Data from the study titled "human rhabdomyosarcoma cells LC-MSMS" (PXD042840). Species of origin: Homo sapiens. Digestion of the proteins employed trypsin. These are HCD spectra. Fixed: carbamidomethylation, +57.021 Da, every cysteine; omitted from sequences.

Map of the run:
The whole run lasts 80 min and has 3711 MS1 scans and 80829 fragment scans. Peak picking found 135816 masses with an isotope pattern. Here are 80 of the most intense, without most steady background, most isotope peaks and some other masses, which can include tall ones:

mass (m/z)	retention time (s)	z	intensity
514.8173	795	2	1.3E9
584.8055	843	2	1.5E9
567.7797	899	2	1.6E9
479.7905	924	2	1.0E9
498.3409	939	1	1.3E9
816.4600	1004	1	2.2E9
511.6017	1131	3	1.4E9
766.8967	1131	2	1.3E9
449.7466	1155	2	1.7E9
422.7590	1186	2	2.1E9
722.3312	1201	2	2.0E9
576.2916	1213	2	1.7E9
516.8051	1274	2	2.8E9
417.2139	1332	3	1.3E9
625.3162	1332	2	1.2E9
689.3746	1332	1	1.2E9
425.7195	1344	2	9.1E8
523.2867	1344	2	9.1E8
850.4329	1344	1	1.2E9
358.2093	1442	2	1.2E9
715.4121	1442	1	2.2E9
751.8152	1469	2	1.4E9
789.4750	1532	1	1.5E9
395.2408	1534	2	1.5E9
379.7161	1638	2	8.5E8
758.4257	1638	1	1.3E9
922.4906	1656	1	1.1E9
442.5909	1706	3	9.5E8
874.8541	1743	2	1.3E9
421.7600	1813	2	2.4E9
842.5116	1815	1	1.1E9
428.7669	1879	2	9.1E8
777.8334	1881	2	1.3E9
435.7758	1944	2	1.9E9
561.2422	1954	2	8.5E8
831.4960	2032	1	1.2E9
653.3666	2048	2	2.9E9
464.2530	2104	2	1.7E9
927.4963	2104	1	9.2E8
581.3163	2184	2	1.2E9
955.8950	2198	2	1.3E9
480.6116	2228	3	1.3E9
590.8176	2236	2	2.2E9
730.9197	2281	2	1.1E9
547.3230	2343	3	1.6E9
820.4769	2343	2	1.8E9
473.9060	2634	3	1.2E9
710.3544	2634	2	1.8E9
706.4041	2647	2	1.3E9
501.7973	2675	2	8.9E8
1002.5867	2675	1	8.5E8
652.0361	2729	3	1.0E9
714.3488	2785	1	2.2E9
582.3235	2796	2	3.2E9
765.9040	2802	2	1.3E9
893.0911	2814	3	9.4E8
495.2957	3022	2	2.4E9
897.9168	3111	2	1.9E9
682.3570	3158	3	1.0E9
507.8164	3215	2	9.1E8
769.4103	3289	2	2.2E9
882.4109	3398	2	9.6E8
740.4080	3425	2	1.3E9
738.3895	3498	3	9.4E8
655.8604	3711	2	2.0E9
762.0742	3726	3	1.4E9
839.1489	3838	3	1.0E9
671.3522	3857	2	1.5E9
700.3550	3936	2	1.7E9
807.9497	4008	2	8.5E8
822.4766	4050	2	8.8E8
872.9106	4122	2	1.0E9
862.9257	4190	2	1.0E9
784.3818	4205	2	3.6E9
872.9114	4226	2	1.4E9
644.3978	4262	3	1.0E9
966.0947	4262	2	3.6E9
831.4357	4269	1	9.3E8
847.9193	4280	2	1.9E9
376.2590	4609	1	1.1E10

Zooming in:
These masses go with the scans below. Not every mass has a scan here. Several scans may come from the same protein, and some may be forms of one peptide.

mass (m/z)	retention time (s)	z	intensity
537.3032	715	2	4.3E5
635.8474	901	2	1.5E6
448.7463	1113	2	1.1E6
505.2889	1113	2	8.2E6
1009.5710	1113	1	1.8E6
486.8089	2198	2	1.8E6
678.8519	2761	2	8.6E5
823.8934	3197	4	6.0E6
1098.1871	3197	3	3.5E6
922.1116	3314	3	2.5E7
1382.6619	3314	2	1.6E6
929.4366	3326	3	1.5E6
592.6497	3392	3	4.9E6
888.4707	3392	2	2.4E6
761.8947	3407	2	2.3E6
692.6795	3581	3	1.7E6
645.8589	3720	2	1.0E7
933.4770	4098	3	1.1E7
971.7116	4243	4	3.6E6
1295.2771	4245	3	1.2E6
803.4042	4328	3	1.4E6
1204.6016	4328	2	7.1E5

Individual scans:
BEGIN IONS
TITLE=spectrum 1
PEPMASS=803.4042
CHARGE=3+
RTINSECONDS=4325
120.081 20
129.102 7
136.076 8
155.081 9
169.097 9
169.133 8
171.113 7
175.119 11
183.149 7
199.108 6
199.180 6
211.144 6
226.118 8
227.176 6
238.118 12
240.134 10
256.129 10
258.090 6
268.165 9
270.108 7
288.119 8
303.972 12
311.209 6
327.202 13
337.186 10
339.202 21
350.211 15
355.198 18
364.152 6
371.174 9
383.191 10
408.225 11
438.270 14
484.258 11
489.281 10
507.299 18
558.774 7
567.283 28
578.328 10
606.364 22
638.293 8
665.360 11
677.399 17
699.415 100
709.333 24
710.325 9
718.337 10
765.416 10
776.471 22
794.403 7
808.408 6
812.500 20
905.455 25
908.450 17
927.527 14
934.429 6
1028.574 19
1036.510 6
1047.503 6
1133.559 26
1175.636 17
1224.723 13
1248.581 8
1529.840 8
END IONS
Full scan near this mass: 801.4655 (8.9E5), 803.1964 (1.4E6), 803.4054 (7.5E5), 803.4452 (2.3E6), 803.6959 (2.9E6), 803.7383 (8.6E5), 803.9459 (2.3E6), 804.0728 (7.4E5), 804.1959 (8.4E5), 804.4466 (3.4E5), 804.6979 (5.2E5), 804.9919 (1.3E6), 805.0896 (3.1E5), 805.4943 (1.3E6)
Top hit: ATDYPCLLILDPQNEFETLR
Assignment confidence: near certain
From: TBC1 domain family member 13 (TBC1D13, Q9NVG8)
Fragment ions: y1 (175.119); y5 (665.360); y6 (794.403); y7 (908.450); y8 (1036.510); y9 (1133.559); y9^2+ (567.283); y10 (1248.581); b3 (288.119); b8 (934.429); b9 (1047.503); y9-NH3^2+ (558.774); b2-H2O (155.081); b3-H2O (270.108); int(PCL) (371.174); int(PCLL) (484.258); F immonium (120.081); Y immonium (136.076)

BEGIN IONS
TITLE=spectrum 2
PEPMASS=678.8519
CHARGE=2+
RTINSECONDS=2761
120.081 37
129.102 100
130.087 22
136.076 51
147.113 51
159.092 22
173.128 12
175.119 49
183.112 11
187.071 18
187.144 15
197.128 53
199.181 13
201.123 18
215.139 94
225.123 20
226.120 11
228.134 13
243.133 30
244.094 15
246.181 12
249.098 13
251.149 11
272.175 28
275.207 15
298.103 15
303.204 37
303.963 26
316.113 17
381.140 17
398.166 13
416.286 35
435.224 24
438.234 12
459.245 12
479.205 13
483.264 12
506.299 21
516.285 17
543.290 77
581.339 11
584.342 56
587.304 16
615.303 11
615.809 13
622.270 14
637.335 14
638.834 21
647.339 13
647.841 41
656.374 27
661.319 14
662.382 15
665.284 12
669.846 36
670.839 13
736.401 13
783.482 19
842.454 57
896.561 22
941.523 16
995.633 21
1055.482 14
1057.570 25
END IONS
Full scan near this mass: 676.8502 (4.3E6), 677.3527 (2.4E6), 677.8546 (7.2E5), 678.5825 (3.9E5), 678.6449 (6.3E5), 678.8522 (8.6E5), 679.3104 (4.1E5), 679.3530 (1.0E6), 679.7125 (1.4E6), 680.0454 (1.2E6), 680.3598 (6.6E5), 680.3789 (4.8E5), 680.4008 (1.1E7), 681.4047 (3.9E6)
Top hit: QDATVWIPSPSR
Assignment confidence: near certain
From: Pleckstrin homology domain-containing family A member 6 (PLEKHA6, Q9Y2H5)
Fragment ions: y1 (175.119); y5 (543.290); y6 (656.374); y7 (842.454); y8 (941.523); b2 (244.094); b3-NH3 (298.103); b4-H2O (398.166); prec-H2O^2+ (669.846); W immonium (159.092)

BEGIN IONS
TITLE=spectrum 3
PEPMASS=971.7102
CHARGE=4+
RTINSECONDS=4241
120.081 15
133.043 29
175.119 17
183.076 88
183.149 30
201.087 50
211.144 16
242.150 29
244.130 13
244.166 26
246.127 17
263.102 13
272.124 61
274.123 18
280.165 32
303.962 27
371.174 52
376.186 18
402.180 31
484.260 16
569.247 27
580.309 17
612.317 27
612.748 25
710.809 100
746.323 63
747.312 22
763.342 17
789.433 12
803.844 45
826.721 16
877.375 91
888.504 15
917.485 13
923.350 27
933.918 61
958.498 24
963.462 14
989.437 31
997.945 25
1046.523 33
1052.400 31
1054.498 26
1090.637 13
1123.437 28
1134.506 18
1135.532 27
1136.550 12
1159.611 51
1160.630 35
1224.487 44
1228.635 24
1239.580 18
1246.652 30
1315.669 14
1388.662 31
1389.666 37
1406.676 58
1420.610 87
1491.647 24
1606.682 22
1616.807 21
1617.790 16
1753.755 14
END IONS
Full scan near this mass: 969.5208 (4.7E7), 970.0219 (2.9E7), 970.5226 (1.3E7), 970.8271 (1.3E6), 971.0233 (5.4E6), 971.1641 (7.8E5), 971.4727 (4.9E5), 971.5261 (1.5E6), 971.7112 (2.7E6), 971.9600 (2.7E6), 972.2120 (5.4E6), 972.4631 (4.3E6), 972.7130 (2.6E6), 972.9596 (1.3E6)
Top hit: [+42.0106]-SAAPGLLHQELSCPLCLQLFDAPVTAECGHSFCR
Assignment confidence: near certain
From: Tripartite motif-containing protein 72 (TRIM72, Q6ZMU5)
Fragment ions: y1 (175.119); y4 (569.247); y6 (763.342); y7 (923.350); y8 (1052.400); y9 (1123.437); y10 (1224.487); y10^2+ (612.748); y12 (1420.610); y12^2+ (710.809); y13 (1491.647); y13^2+ (746.323); y14 (1606.682); y14^2+ (803.844); y15 (1753.755); y15^2+ (877.375); y16^2+ (933.918); y17^2+ (997.945); y18^2+ (1054.498); y19^2+ (1134.506); y21^2+ (1239.580); y21^3+ (826.721); b2 (201.087); b3 (272.124); b8 (789.433); b9 (917.485); b10 (1046.523); b11 (1159.611); b11^2+ (580.309); b12 (1246.652); b13 (1406.676); b15 (1616.807); y17-NH3^2+ (989.437); b2-H2O (183.076); b12-H2O (1228.635); b13-H2O (1388.662); b13-NH3 (1389.666); a3 (244.130); int(PL-CO) (183.149); int(PL) (211.144); int(LQ) (242.150); int(LC-CO) (246.127); int(FD) (263.102); int(LC) (274.123); int(CPL) (371.174); int(LFD) (376.186); int(CLQ) (402.180); int(PLCL) (484.260); int(PLCLQ) (612.317); F immonium (120.081); C(cam) immonium (133.043)

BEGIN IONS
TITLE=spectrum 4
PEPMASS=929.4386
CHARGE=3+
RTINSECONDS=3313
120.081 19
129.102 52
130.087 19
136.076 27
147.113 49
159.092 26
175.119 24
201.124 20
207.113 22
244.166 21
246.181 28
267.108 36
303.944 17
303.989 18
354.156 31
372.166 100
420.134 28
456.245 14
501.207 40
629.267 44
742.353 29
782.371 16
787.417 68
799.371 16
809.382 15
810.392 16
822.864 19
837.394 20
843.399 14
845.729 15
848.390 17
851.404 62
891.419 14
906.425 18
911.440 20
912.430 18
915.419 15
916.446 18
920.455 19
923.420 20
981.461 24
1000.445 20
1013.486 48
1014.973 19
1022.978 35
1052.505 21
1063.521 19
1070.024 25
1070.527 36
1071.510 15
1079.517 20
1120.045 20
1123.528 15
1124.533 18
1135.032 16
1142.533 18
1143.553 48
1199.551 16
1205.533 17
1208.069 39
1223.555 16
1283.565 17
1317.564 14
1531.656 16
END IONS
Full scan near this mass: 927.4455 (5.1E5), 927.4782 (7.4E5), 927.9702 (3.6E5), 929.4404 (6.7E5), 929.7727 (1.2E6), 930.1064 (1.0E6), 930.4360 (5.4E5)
Top hit: unassigned

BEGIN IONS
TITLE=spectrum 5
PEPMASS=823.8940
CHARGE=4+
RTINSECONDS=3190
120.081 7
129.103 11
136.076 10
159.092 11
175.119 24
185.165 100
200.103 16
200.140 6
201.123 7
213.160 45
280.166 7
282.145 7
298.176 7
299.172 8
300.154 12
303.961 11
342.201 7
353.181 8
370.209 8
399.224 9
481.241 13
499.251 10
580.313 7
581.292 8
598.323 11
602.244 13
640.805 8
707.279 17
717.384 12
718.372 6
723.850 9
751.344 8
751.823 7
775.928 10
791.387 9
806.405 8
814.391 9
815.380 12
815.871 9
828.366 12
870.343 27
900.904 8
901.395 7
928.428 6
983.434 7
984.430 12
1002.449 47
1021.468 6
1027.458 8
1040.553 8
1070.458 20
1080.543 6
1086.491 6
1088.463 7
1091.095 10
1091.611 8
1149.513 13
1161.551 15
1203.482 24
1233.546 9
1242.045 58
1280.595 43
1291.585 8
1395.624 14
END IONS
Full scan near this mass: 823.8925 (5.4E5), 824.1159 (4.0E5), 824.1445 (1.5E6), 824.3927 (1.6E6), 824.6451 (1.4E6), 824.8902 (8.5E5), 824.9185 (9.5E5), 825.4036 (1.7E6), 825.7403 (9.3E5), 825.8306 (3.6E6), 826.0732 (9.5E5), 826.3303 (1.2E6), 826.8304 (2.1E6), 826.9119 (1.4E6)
Top hit: LVEGLAQVPQGHCEEHLDPLSIYCEQDR
Assignment confidence: very likely
From: Tripartite motif-containing protein 72 (TRIM72, Q6ZMU5)
Fragment ions: y1 (175.119); y5 (707.279); y6 (870.343); y7 (983.434); y8 (1070.458); y10 (1280.595); y10^2+ (640.805); y11 (1395.624); y20^2+ (1242.045); y20^3+ (828.366); y21^2+ (1291.585); b2 (213.160); b3 (342.201); b4 (399.224); a2 (185.165); int(AQ) (200.103); int(LS) (201.123); int(PLS-H2O) (280.166); int(EGL-H2O) (282.145); int(PLS) (298.176); int(AQV) (299.172); int(EGL) (300.154); int(GLAQ) (370.209); Y immonium (136.076)

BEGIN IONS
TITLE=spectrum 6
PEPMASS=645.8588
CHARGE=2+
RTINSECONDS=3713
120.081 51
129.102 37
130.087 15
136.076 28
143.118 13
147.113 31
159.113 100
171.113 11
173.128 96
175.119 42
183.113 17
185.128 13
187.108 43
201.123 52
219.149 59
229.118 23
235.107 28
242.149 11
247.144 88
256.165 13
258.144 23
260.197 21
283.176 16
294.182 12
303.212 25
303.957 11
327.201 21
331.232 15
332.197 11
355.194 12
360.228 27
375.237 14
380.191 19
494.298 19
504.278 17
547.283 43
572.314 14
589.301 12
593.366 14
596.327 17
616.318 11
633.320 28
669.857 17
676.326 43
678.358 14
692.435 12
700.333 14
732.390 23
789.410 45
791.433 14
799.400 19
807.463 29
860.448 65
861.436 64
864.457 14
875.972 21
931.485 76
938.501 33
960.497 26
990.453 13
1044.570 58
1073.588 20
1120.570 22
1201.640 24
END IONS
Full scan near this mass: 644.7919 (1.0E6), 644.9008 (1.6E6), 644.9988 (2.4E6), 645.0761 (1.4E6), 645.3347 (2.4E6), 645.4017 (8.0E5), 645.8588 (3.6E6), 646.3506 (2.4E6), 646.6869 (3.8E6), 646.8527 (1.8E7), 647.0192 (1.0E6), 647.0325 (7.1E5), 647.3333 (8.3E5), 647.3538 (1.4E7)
Top hit: VFLAALEGSLDR
Assignment confidence: near certain
From: Tripartite motif-containing protein 72 (TRIM72, Q6ZMU5)
Fragment ions: y1 (175.119); y5 (547.283); y6 (676.326); y7 (789.410); y8 (860.448); y9 (931.485); y10 (1044.570); y11^2+ (596.327); b2 (247.144); b3 (360.228); a2 (219.149); int(LAA) (256.165); int(GSL) (258.144); int(FLA) (332.197); F immonium (120.081)

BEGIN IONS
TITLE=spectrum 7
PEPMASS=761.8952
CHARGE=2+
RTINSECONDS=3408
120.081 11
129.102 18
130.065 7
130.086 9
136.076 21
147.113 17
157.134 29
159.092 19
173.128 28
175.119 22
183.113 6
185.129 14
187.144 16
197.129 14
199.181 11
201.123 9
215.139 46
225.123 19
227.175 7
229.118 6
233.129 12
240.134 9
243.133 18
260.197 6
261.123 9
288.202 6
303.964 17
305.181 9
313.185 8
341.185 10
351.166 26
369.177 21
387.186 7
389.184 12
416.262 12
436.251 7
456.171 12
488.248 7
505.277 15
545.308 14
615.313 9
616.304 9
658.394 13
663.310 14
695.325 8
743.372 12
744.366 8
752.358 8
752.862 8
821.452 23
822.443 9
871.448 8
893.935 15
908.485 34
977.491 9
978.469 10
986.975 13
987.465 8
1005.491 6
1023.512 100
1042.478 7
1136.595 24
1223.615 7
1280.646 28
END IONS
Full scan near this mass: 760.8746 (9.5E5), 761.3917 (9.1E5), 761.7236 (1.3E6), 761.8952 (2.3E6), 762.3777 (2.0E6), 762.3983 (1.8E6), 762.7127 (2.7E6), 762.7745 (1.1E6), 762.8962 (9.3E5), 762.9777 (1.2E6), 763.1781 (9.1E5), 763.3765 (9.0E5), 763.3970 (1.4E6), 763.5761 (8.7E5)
Top hit: ELGSLN[+0.9840]SYLEQLR
Assignment confidence: near certain
From: Tripartite motif-containing protein 72 (TRIM72, Q6ZMU5)
Fragment ions: y1 (175.119); y2 (288.202); y3 (416.262); y4 (545.308); y5 (658.394); y6 (821.452); y7 (908.485); y8 (1023.512); y9 (1136.595); y10 (1223.615); y11 (1280.646); b2 (243.133); b4 (387.186); b9 (978.469); y8-H2O (1005.491); b2-H2O (225.123); b4-H2O (369.177); a2 (215.139); int(SL-CO) (173.128); int(SL-H2O) (183.113); int(SL) (201.123); int(LN[+0.9840]) (229.118); Y immonium (136.076)

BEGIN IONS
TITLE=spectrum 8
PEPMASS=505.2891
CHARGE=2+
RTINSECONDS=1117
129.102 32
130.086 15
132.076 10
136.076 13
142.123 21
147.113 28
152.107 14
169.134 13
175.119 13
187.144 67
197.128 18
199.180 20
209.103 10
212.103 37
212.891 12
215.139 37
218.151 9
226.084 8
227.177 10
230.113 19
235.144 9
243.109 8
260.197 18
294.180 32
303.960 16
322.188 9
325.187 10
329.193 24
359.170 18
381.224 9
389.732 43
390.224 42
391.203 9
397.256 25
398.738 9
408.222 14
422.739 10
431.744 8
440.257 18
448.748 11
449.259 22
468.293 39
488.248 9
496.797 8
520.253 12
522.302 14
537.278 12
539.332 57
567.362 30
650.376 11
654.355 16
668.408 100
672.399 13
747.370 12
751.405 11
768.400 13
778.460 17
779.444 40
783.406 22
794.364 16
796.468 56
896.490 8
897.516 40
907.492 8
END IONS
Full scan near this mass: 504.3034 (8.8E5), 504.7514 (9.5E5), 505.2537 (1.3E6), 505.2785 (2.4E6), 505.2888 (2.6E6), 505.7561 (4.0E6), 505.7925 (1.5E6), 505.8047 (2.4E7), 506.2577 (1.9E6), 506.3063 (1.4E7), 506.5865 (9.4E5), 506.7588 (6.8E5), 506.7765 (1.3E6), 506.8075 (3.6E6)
Top hit: ILEAHVEAK
Assignment confidence: very likely
From: Tripartite motif-containing protein 72 (TRIM72, Q6ZMU5)
Fragment ions: y1 (147.113); y2 (218.151); y6 (654.355); y7 (783.406); y8 (896.490); y8^2+ (448.748); b2 (227.177); y1-H2O (129.102); y1-NH3 (130.086); a2 (199.180)
Looks chimeric with: LTQTVAHLK, charge 2, m/z 505.80; its peaks: b2 (215.139); y2 (260.197); y3 (397.256); y4 (468.293); y5 (567.362); y6 (668.408); y7 (796.468); y8 (897.516)

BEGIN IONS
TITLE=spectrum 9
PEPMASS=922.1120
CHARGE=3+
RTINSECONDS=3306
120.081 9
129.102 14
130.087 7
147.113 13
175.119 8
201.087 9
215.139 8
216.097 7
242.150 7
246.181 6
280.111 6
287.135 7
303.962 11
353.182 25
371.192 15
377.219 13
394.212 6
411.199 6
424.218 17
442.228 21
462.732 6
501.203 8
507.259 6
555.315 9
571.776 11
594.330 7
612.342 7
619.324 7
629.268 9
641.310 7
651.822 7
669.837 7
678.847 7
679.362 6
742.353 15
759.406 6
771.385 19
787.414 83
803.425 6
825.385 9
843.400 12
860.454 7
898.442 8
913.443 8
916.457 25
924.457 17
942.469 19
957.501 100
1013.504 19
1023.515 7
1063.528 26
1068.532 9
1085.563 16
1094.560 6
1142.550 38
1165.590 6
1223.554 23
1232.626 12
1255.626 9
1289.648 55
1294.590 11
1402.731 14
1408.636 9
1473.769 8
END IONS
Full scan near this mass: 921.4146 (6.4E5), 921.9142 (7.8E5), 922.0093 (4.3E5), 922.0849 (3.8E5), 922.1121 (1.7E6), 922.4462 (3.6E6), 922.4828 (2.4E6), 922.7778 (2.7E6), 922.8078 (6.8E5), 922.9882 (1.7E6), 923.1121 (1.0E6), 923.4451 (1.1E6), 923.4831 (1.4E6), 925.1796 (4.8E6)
Top hit: AYHEQLTVAEITNACFEPANQMVK
Assignment confidence: near certain
From: Tubulin alpha-1C chain (TUBA1C, Q9BQE3)
Fragment ions: y1 (147.113); y2 (246.181); y3 (377.219); y5 (619.324); y7 (787.414); y7^2+ (394.212); y8 (916.457); y9 (1063.528); y10 (1223.554); y11 (1294.590); y12 (1408.636); y19^2+ (1068.532); b5 (629.268); b6 (742.353); b7 (843.400); b8 (942.469); b9 (1013.504); b9^2+ (507.259); b10 (1142.550); b10^2+ (571.776); b11 (1255.626); b12^2+ (678.847); b14^2+ (771.385); y1-H2O (129.102); y1-NH3 (130.087); y8-H2O (898.442); b7-H2O (825.385); b8-H2O (924.457); b8-H2O^2+ (462.732); b12-H2O^2+ (669.837); int(AE) (201.087); int(LT) (215.139); int(TN) (216.097); int(QL) (242.150); int(TNA) (287.135); int(EQL-H2O) (353.182); int(EQL) (371.192); int(PANQ) (411.199); int(PANQMV) (641.310); F immonium (120.081)

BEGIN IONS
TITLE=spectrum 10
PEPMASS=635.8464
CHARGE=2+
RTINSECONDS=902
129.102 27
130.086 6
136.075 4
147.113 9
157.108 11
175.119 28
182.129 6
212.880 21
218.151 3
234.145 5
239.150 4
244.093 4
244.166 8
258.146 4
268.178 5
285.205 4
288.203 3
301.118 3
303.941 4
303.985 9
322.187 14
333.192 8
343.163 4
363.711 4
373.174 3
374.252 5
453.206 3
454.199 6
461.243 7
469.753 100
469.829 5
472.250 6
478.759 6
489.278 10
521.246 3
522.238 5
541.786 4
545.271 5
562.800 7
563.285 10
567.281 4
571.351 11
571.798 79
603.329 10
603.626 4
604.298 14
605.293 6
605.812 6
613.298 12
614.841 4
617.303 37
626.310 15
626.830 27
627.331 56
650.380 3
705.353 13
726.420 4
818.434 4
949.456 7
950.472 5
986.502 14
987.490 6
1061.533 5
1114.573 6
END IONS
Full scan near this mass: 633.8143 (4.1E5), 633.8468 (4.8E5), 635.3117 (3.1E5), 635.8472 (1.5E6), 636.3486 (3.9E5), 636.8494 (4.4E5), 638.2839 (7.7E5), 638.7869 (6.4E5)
Top hit: RKPGMRPDWK
Assignment confidence: very likely
From: U3 small nucleolar RNA-associated protein 18 homolog (UTP18, Q9Y5J1)
Fragment ions: y1 (147.113); y2 (333.192); y4 (545.271); y8 (986.502); y9 (1114.573); b2 (285.205); b6 (726.420); b6^2+ (363.711); b8^2+ (469.753); b9^2+ (562.800); y1-H2O (129.102); y1-NH3 (130.086); b2-NH3 (268.178); b8-NH3^2+ (461.243); prec-H2O^2+ (626.830); prec-NH3^2+ (627.331)

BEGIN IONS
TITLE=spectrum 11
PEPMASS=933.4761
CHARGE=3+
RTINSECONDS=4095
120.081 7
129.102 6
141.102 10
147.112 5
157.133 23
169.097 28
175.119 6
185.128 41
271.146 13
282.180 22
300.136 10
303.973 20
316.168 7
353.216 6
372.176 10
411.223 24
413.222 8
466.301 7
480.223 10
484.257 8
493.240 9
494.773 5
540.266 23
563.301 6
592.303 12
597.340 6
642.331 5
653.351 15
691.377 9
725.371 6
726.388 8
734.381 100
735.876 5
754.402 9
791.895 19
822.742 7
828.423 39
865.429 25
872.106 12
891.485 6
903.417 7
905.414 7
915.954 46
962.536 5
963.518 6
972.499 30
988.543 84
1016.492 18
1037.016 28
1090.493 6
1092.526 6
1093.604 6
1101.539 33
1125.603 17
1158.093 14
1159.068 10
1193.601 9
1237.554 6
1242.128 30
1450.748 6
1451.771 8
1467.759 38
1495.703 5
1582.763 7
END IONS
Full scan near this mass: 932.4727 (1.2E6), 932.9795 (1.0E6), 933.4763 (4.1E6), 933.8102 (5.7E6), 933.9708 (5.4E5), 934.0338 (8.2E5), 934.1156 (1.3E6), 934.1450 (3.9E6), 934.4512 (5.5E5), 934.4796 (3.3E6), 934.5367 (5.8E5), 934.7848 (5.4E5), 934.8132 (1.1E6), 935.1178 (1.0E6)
Top hit: ALMPALEELTFDPSSAHPSLVVSSSGR
Assignment confidence: near certain
From: Tripartite motif-containing protein 72 (TRIM72, Q6ZMU5)
Fragment ions: y1 (175.119); y5 (493.240); y6 (592.303); y7 (691.377); y9 (891.485); y10 (988.543); y10^2+ (494.773); y11 (1125.603); y11^2+ (563.301); y13^2+ (642.331); y15 (1467.759); y15^2+ (734.381); y16 (1582.763); y16^2+ (791.895); y17^2+ (865.429); y18^2+ (915.954); y19^2+ (972.499); y20^2+ (1037.016); y21^2+ (1101.539); y22^2+ (1158.093); y23^2+ (1193.601); y24^2+ (1242.128); y24^3+ (828.423); b2 (185.128); b3 (316.168); b4 (413.222); b5 (484.257); b6 (597.340); b7 (726.388); y15-NH3 (1450.748); y15-H2O^2+ (725.371); y21-H2O^2+ (1092.526); a2 (157.133); int(PA-CO) (141.102); int(PA) (169.097); int(PAL) (282.180); int(MPA) (300.136); int(LEE) (372.176); int(PALE) (411.223); int(PSSAH) (480.223); int(PALEE) (540.266); int(PALEEL) (653.351); F immonium (120.081)

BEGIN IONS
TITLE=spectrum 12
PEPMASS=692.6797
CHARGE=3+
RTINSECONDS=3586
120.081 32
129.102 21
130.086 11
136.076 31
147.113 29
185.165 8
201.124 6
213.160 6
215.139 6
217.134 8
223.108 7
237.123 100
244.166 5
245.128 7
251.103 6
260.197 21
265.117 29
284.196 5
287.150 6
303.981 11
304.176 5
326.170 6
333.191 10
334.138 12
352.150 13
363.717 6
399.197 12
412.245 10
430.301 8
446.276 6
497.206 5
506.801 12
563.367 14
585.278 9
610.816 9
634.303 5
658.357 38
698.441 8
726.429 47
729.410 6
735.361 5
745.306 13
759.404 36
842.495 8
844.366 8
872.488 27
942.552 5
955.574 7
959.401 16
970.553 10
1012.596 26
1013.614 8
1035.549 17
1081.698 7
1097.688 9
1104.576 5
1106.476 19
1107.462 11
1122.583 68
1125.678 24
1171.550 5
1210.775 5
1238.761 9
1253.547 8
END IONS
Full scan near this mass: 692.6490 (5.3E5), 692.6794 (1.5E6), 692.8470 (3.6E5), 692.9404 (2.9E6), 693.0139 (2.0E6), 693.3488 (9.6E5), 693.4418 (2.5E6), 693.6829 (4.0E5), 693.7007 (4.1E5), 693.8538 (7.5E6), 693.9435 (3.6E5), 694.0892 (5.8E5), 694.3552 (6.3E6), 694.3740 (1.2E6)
Top hit: LPRPVYPFFDVCWHDK
Assignment confidence: near certain
From: Tripartite motif-containing protein 72 (TRIM72, Q6ZMU5)
Fragment ions: y1 (147.113); y3 (399.197); y4 (585.278); y5 (745.306); y6 (844.366); y7 (959.401); y8 (1106.476); y9 (1253.547); b5 (563.367); b6 (726.429); b6^2+ (363.717); b7^2+ (412.245); b8 (970.553); y1-H2O (129.102); y1-NH3 (130.086); a8 (942.552); F immonium (120.081); Y immonium (136.076)

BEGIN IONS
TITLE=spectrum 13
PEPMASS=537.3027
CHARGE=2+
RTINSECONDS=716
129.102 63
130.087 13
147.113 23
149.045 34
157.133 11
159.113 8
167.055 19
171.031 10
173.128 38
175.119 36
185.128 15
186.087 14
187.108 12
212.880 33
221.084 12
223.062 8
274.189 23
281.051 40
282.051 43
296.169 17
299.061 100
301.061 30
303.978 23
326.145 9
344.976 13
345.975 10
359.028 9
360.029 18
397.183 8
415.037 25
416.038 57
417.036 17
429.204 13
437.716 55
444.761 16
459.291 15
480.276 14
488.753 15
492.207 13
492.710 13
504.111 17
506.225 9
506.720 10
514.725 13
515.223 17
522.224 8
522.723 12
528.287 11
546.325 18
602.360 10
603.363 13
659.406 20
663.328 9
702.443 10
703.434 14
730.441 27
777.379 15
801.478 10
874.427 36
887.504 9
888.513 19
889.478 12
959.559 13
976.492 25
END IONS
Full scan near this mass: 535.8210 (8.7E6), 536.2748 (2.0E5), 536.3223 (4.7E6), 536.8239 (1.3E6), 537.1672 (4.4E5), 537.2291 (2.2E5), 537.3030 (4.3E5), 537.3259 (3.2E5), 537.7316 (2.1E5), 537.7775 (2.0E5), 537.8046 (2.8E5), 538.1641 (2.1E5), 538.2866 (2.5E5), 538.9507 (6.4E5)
Top hit: AGGSAALSPSKK
Assignment confidence: near certain
From: Histone H1.10 (H1-10, Q92522)
Fragment ions: y1 (147.113); y4 (459.291); y5 (546.325); y6 (659.406); y7 (730.441); y8 (801.478); y9 (888.513); y9^2+ (444.761); b3 (186.087); y1-H2O (129.102); y1-NH3 (130.087); b5-H2O (326.145); b6-H2O (397.183)

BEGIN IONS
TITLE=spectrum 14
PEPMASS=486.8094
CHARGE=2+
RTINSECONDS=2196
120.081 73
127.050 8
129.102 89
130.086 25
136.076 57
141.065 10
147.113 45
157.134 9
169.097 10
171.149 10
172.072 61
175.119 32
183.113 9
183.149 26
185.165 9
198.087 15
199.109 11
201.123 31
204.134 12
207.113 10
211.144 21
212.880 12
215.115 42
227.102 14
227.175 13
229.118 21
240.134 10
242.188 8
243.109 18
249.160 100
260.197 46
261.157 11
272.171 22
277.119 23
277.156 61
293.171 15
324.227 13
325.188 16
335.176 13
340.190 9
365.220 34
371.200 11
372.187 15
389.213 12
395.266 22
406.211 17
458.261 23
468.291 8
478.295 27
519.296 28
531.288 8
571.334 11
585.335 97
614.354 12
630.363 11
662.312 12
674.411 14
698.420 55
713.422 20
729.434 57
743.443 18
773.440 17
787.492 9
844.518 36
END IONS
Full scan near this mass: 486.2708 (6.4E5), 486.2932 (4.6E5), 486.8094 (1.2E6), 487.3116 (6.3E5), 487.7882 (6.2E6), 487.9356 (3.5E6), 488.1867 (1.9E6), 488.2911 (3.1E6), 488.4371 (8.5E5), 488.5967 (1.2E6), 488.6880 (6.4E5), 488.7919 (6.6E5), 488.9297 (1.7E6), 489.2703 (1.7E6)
Top hit: KGISDLVLK
Assignment confidence: near certain
From: ATP-binding cassette sub-family D member 3 (ABCD3, P28288)
Fragment ions: y1 (147.113); y2 (260.197); y6 (674.411); y7 (787.492); y8 (844.518); b6 (614.354); b7 (713.422); y1-H2O (129.102); y1-NH3 (130.086); y2-H2O (242.188); b2-NH3 (169.097); prec-NH3^2+ (478.295)

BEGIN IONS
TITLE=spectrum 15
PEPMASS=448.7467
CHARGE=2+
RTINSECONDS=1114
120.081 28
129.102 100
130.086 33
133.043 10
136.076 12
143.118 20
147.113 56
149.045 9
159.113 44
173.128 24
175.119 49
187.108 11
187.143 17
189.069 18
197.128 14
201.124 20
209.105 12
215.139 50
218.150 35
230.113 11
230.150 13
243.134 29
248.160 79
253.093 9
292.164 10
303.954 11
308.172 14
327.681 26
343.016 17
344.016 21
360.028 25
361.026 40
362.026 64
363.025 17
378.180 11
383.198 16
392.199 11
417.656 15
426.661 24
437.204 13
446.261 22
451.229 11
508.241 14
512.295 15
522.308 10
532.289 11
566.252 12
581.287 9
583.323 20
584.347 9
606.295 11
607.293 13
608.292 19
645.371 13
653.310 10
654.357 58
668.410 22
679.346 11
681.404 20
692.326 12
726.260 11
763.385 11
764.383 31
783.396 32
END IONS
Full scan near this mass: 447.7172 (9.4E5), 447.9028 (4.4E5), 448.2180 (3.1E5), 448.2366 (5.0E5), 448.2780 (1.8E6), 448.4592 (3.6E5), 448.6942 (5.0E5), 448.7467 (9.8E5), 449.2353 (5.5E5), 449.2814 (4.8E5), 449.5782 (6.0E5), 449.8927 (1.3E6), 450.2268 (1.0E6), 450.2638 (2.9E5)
Against scan 8, this peptide measures about 113.08 Da lighter. The two peak together, so the shorter may have broken off the longer in the ion source. Recurring here: that scan's y1, y2, y6 and y7. Shifted by that mass, divided by the ion's charge: scan 8's y8^2+ to 392.199 (y7^2+ here).
Top hit: LEAHVEAK
Assignment confidence: near certain
From: Tripartite motif-containing protein 72 (TRIM72, Q6ZMU5)
Fragment ions: y1 (147.113); y2 (218.150); y4 (446.261); y5 (583.323); y5^2+ (292.164); y6 (654.357); y6^2+ (327.681); y7 (783.396); y7^2+ (392.199); b2 (243.134); b4 (451.229); b6 (679.346); y1-H2O (129.102); y1-NH3 (130.086); y2-NH3 (201.124); y7-H2O^2+ (383.198); b5-H2O (532.289); a2 (215.139); int(AHV) (308.172)

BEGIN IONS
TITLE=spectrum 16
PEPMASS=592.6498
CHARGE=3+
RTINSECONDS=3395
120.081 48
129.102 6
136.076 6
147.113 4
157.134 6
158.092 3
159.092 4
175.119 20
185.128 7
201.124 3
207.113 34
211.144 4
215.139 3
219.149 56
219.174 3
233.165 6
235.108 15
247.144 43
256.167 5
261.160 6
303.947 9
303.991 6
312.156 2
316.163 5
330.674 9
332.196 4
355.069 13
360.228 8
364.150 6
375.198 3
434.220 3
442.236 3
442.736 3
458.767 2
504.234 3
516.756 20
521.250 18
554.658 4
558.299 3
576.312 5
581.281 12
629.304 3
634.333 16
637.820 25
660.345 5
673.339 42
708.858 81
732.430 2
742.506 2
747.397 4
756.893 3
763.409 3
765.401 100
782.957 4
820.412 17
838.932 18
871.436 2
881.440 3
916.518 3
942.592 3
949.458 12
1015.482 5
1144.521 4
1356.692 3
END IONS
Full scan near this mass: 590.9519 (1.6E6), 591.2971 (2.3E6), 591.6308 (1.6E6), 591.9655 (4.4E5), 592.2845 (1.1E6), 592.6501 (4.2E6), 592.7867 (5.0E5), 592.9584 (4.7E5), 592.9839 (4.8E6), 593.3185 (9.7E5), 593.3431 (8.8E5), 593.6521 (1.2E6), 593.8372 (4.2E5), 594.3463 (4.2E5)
Against scan 6, the neutral mass is about 485.22 Da heavier. Shared peaks include scan 6's b2, b3 and y1. Shifted by that mass, divided by the ion's charge: scan 6's y11^2+ to 838.932 (y15^2+ here).
Top hit: VFLAALEGSLDREAER
Assignment confidence: near certain
From: Tripartite motif-containing protein 72 (TRIM72, Q6ZMU5)
Fragment ions: y1 (175.119); y3 (375.198); y5 (660.345); y5^2+ (330.674); y9^2+ (516.756); y10^2+ (581.281); y11^2+ (637.820); y12^2+ (673.339); y13^2+ (708.858); y14^2+ (765.401); y15^2+ (838.932); b2 (247.144); b3 (360.228); y1-NH3 (158.092); y9-NH3 (1015.482); y10-NH3 (1144.521); y11-NH3^2+ (629.304); y14-NH3^2+ (756.893); a2 (219.149); int(LA-CO) (157.134); int(LA) (185.128); int(SL) (201.124); int(FL-CO) (233.165); int(LAA) (256.167); int(FL) (261.160); int(FLA) (332.196); F immonium (120.081)
Looks chimeric with: SFEWLSQMR, charge 2, m/z 592.28; its peaks: b2 (235.108); b3 (364.150); y3 (434.220); y4 (521.250); y5 (634.333); y6 (820.412); y7 (949.458)

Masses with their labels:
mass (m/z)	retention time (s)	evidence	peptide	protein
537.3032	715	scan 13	AGGSAALSPSKK	H1-10
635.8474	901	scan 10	RKPGMRPDWK	UTP18
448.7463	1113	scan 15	LEAHVEAK	TRIM72
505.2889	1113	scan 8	ILEAHVEAK	TRIM72
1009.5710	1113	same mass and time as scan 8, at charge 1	ILEAHVEAK	TRIM72
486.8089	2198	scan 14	KGISDLVLK	ABCD3
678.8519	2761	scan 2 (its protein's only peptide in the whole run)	QDATVWIPSPSR	PLEKHA6 (rests on one peptide)
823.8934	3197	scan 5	LVEGLAQVPQGHCEEHLDPLSIYCEQDR	TRIM72
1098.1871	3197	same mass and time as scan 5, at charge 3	LVEGLAQVPQGHCEEHLDPLSIYCEQDR	TRIM72
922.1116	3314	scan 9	AYHEQLTVAEITNACFEPANQMVK	TUBA1C
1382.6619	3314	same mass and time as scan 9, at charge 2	AYHEQLTVAEITNACFEPANQMVK	TUBA1C
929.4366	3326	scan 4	unknown	-
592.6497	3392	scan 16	VFLAALEGSLDREAER	TRIM72
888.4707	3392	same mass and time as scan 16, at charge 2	VFLAALEGSLDREAER	TRIM72
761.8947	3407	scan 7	ELGSLN[+0.9840]SYLEQLR	TRIM72
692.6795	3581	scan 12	LPRPVYPFFDVCWHDK	TRIM72
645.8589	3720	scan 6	VFLAALEGSLDR	TRIM72
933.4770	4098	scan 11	ALMPALEELTFDPSSAHPSLVVSSSGR	TRIM72
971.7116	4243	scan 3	[+42.0106]-SAAPGLLHQELSCPLCLQLFDAPVTAECGHSFCR	TRIM72
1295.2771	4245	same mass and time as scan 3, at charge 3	[+42.0106]-SAAPGLLHQELSCPLCLQLFDAPVTAECGHSFCR	TRIM72
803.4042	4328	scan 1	ATDYPCLLILDPQNEFETLR	TBC1D13
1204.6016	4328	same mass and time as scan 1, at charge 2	ATDYPCLLILDPQNEFETLR	TBC1D13

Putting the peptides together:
- Scans 3, 5, 6, 7, 8, 11, 12, 15 and 16: 9 peptides of Tripartite motif-containing protein 72 (TRIM72, Q6ZMU5). These scans cover residues 2-35, 74-101, 181-196, 208-220, 283-309, 390-398 and 445-460 of its 477 residues.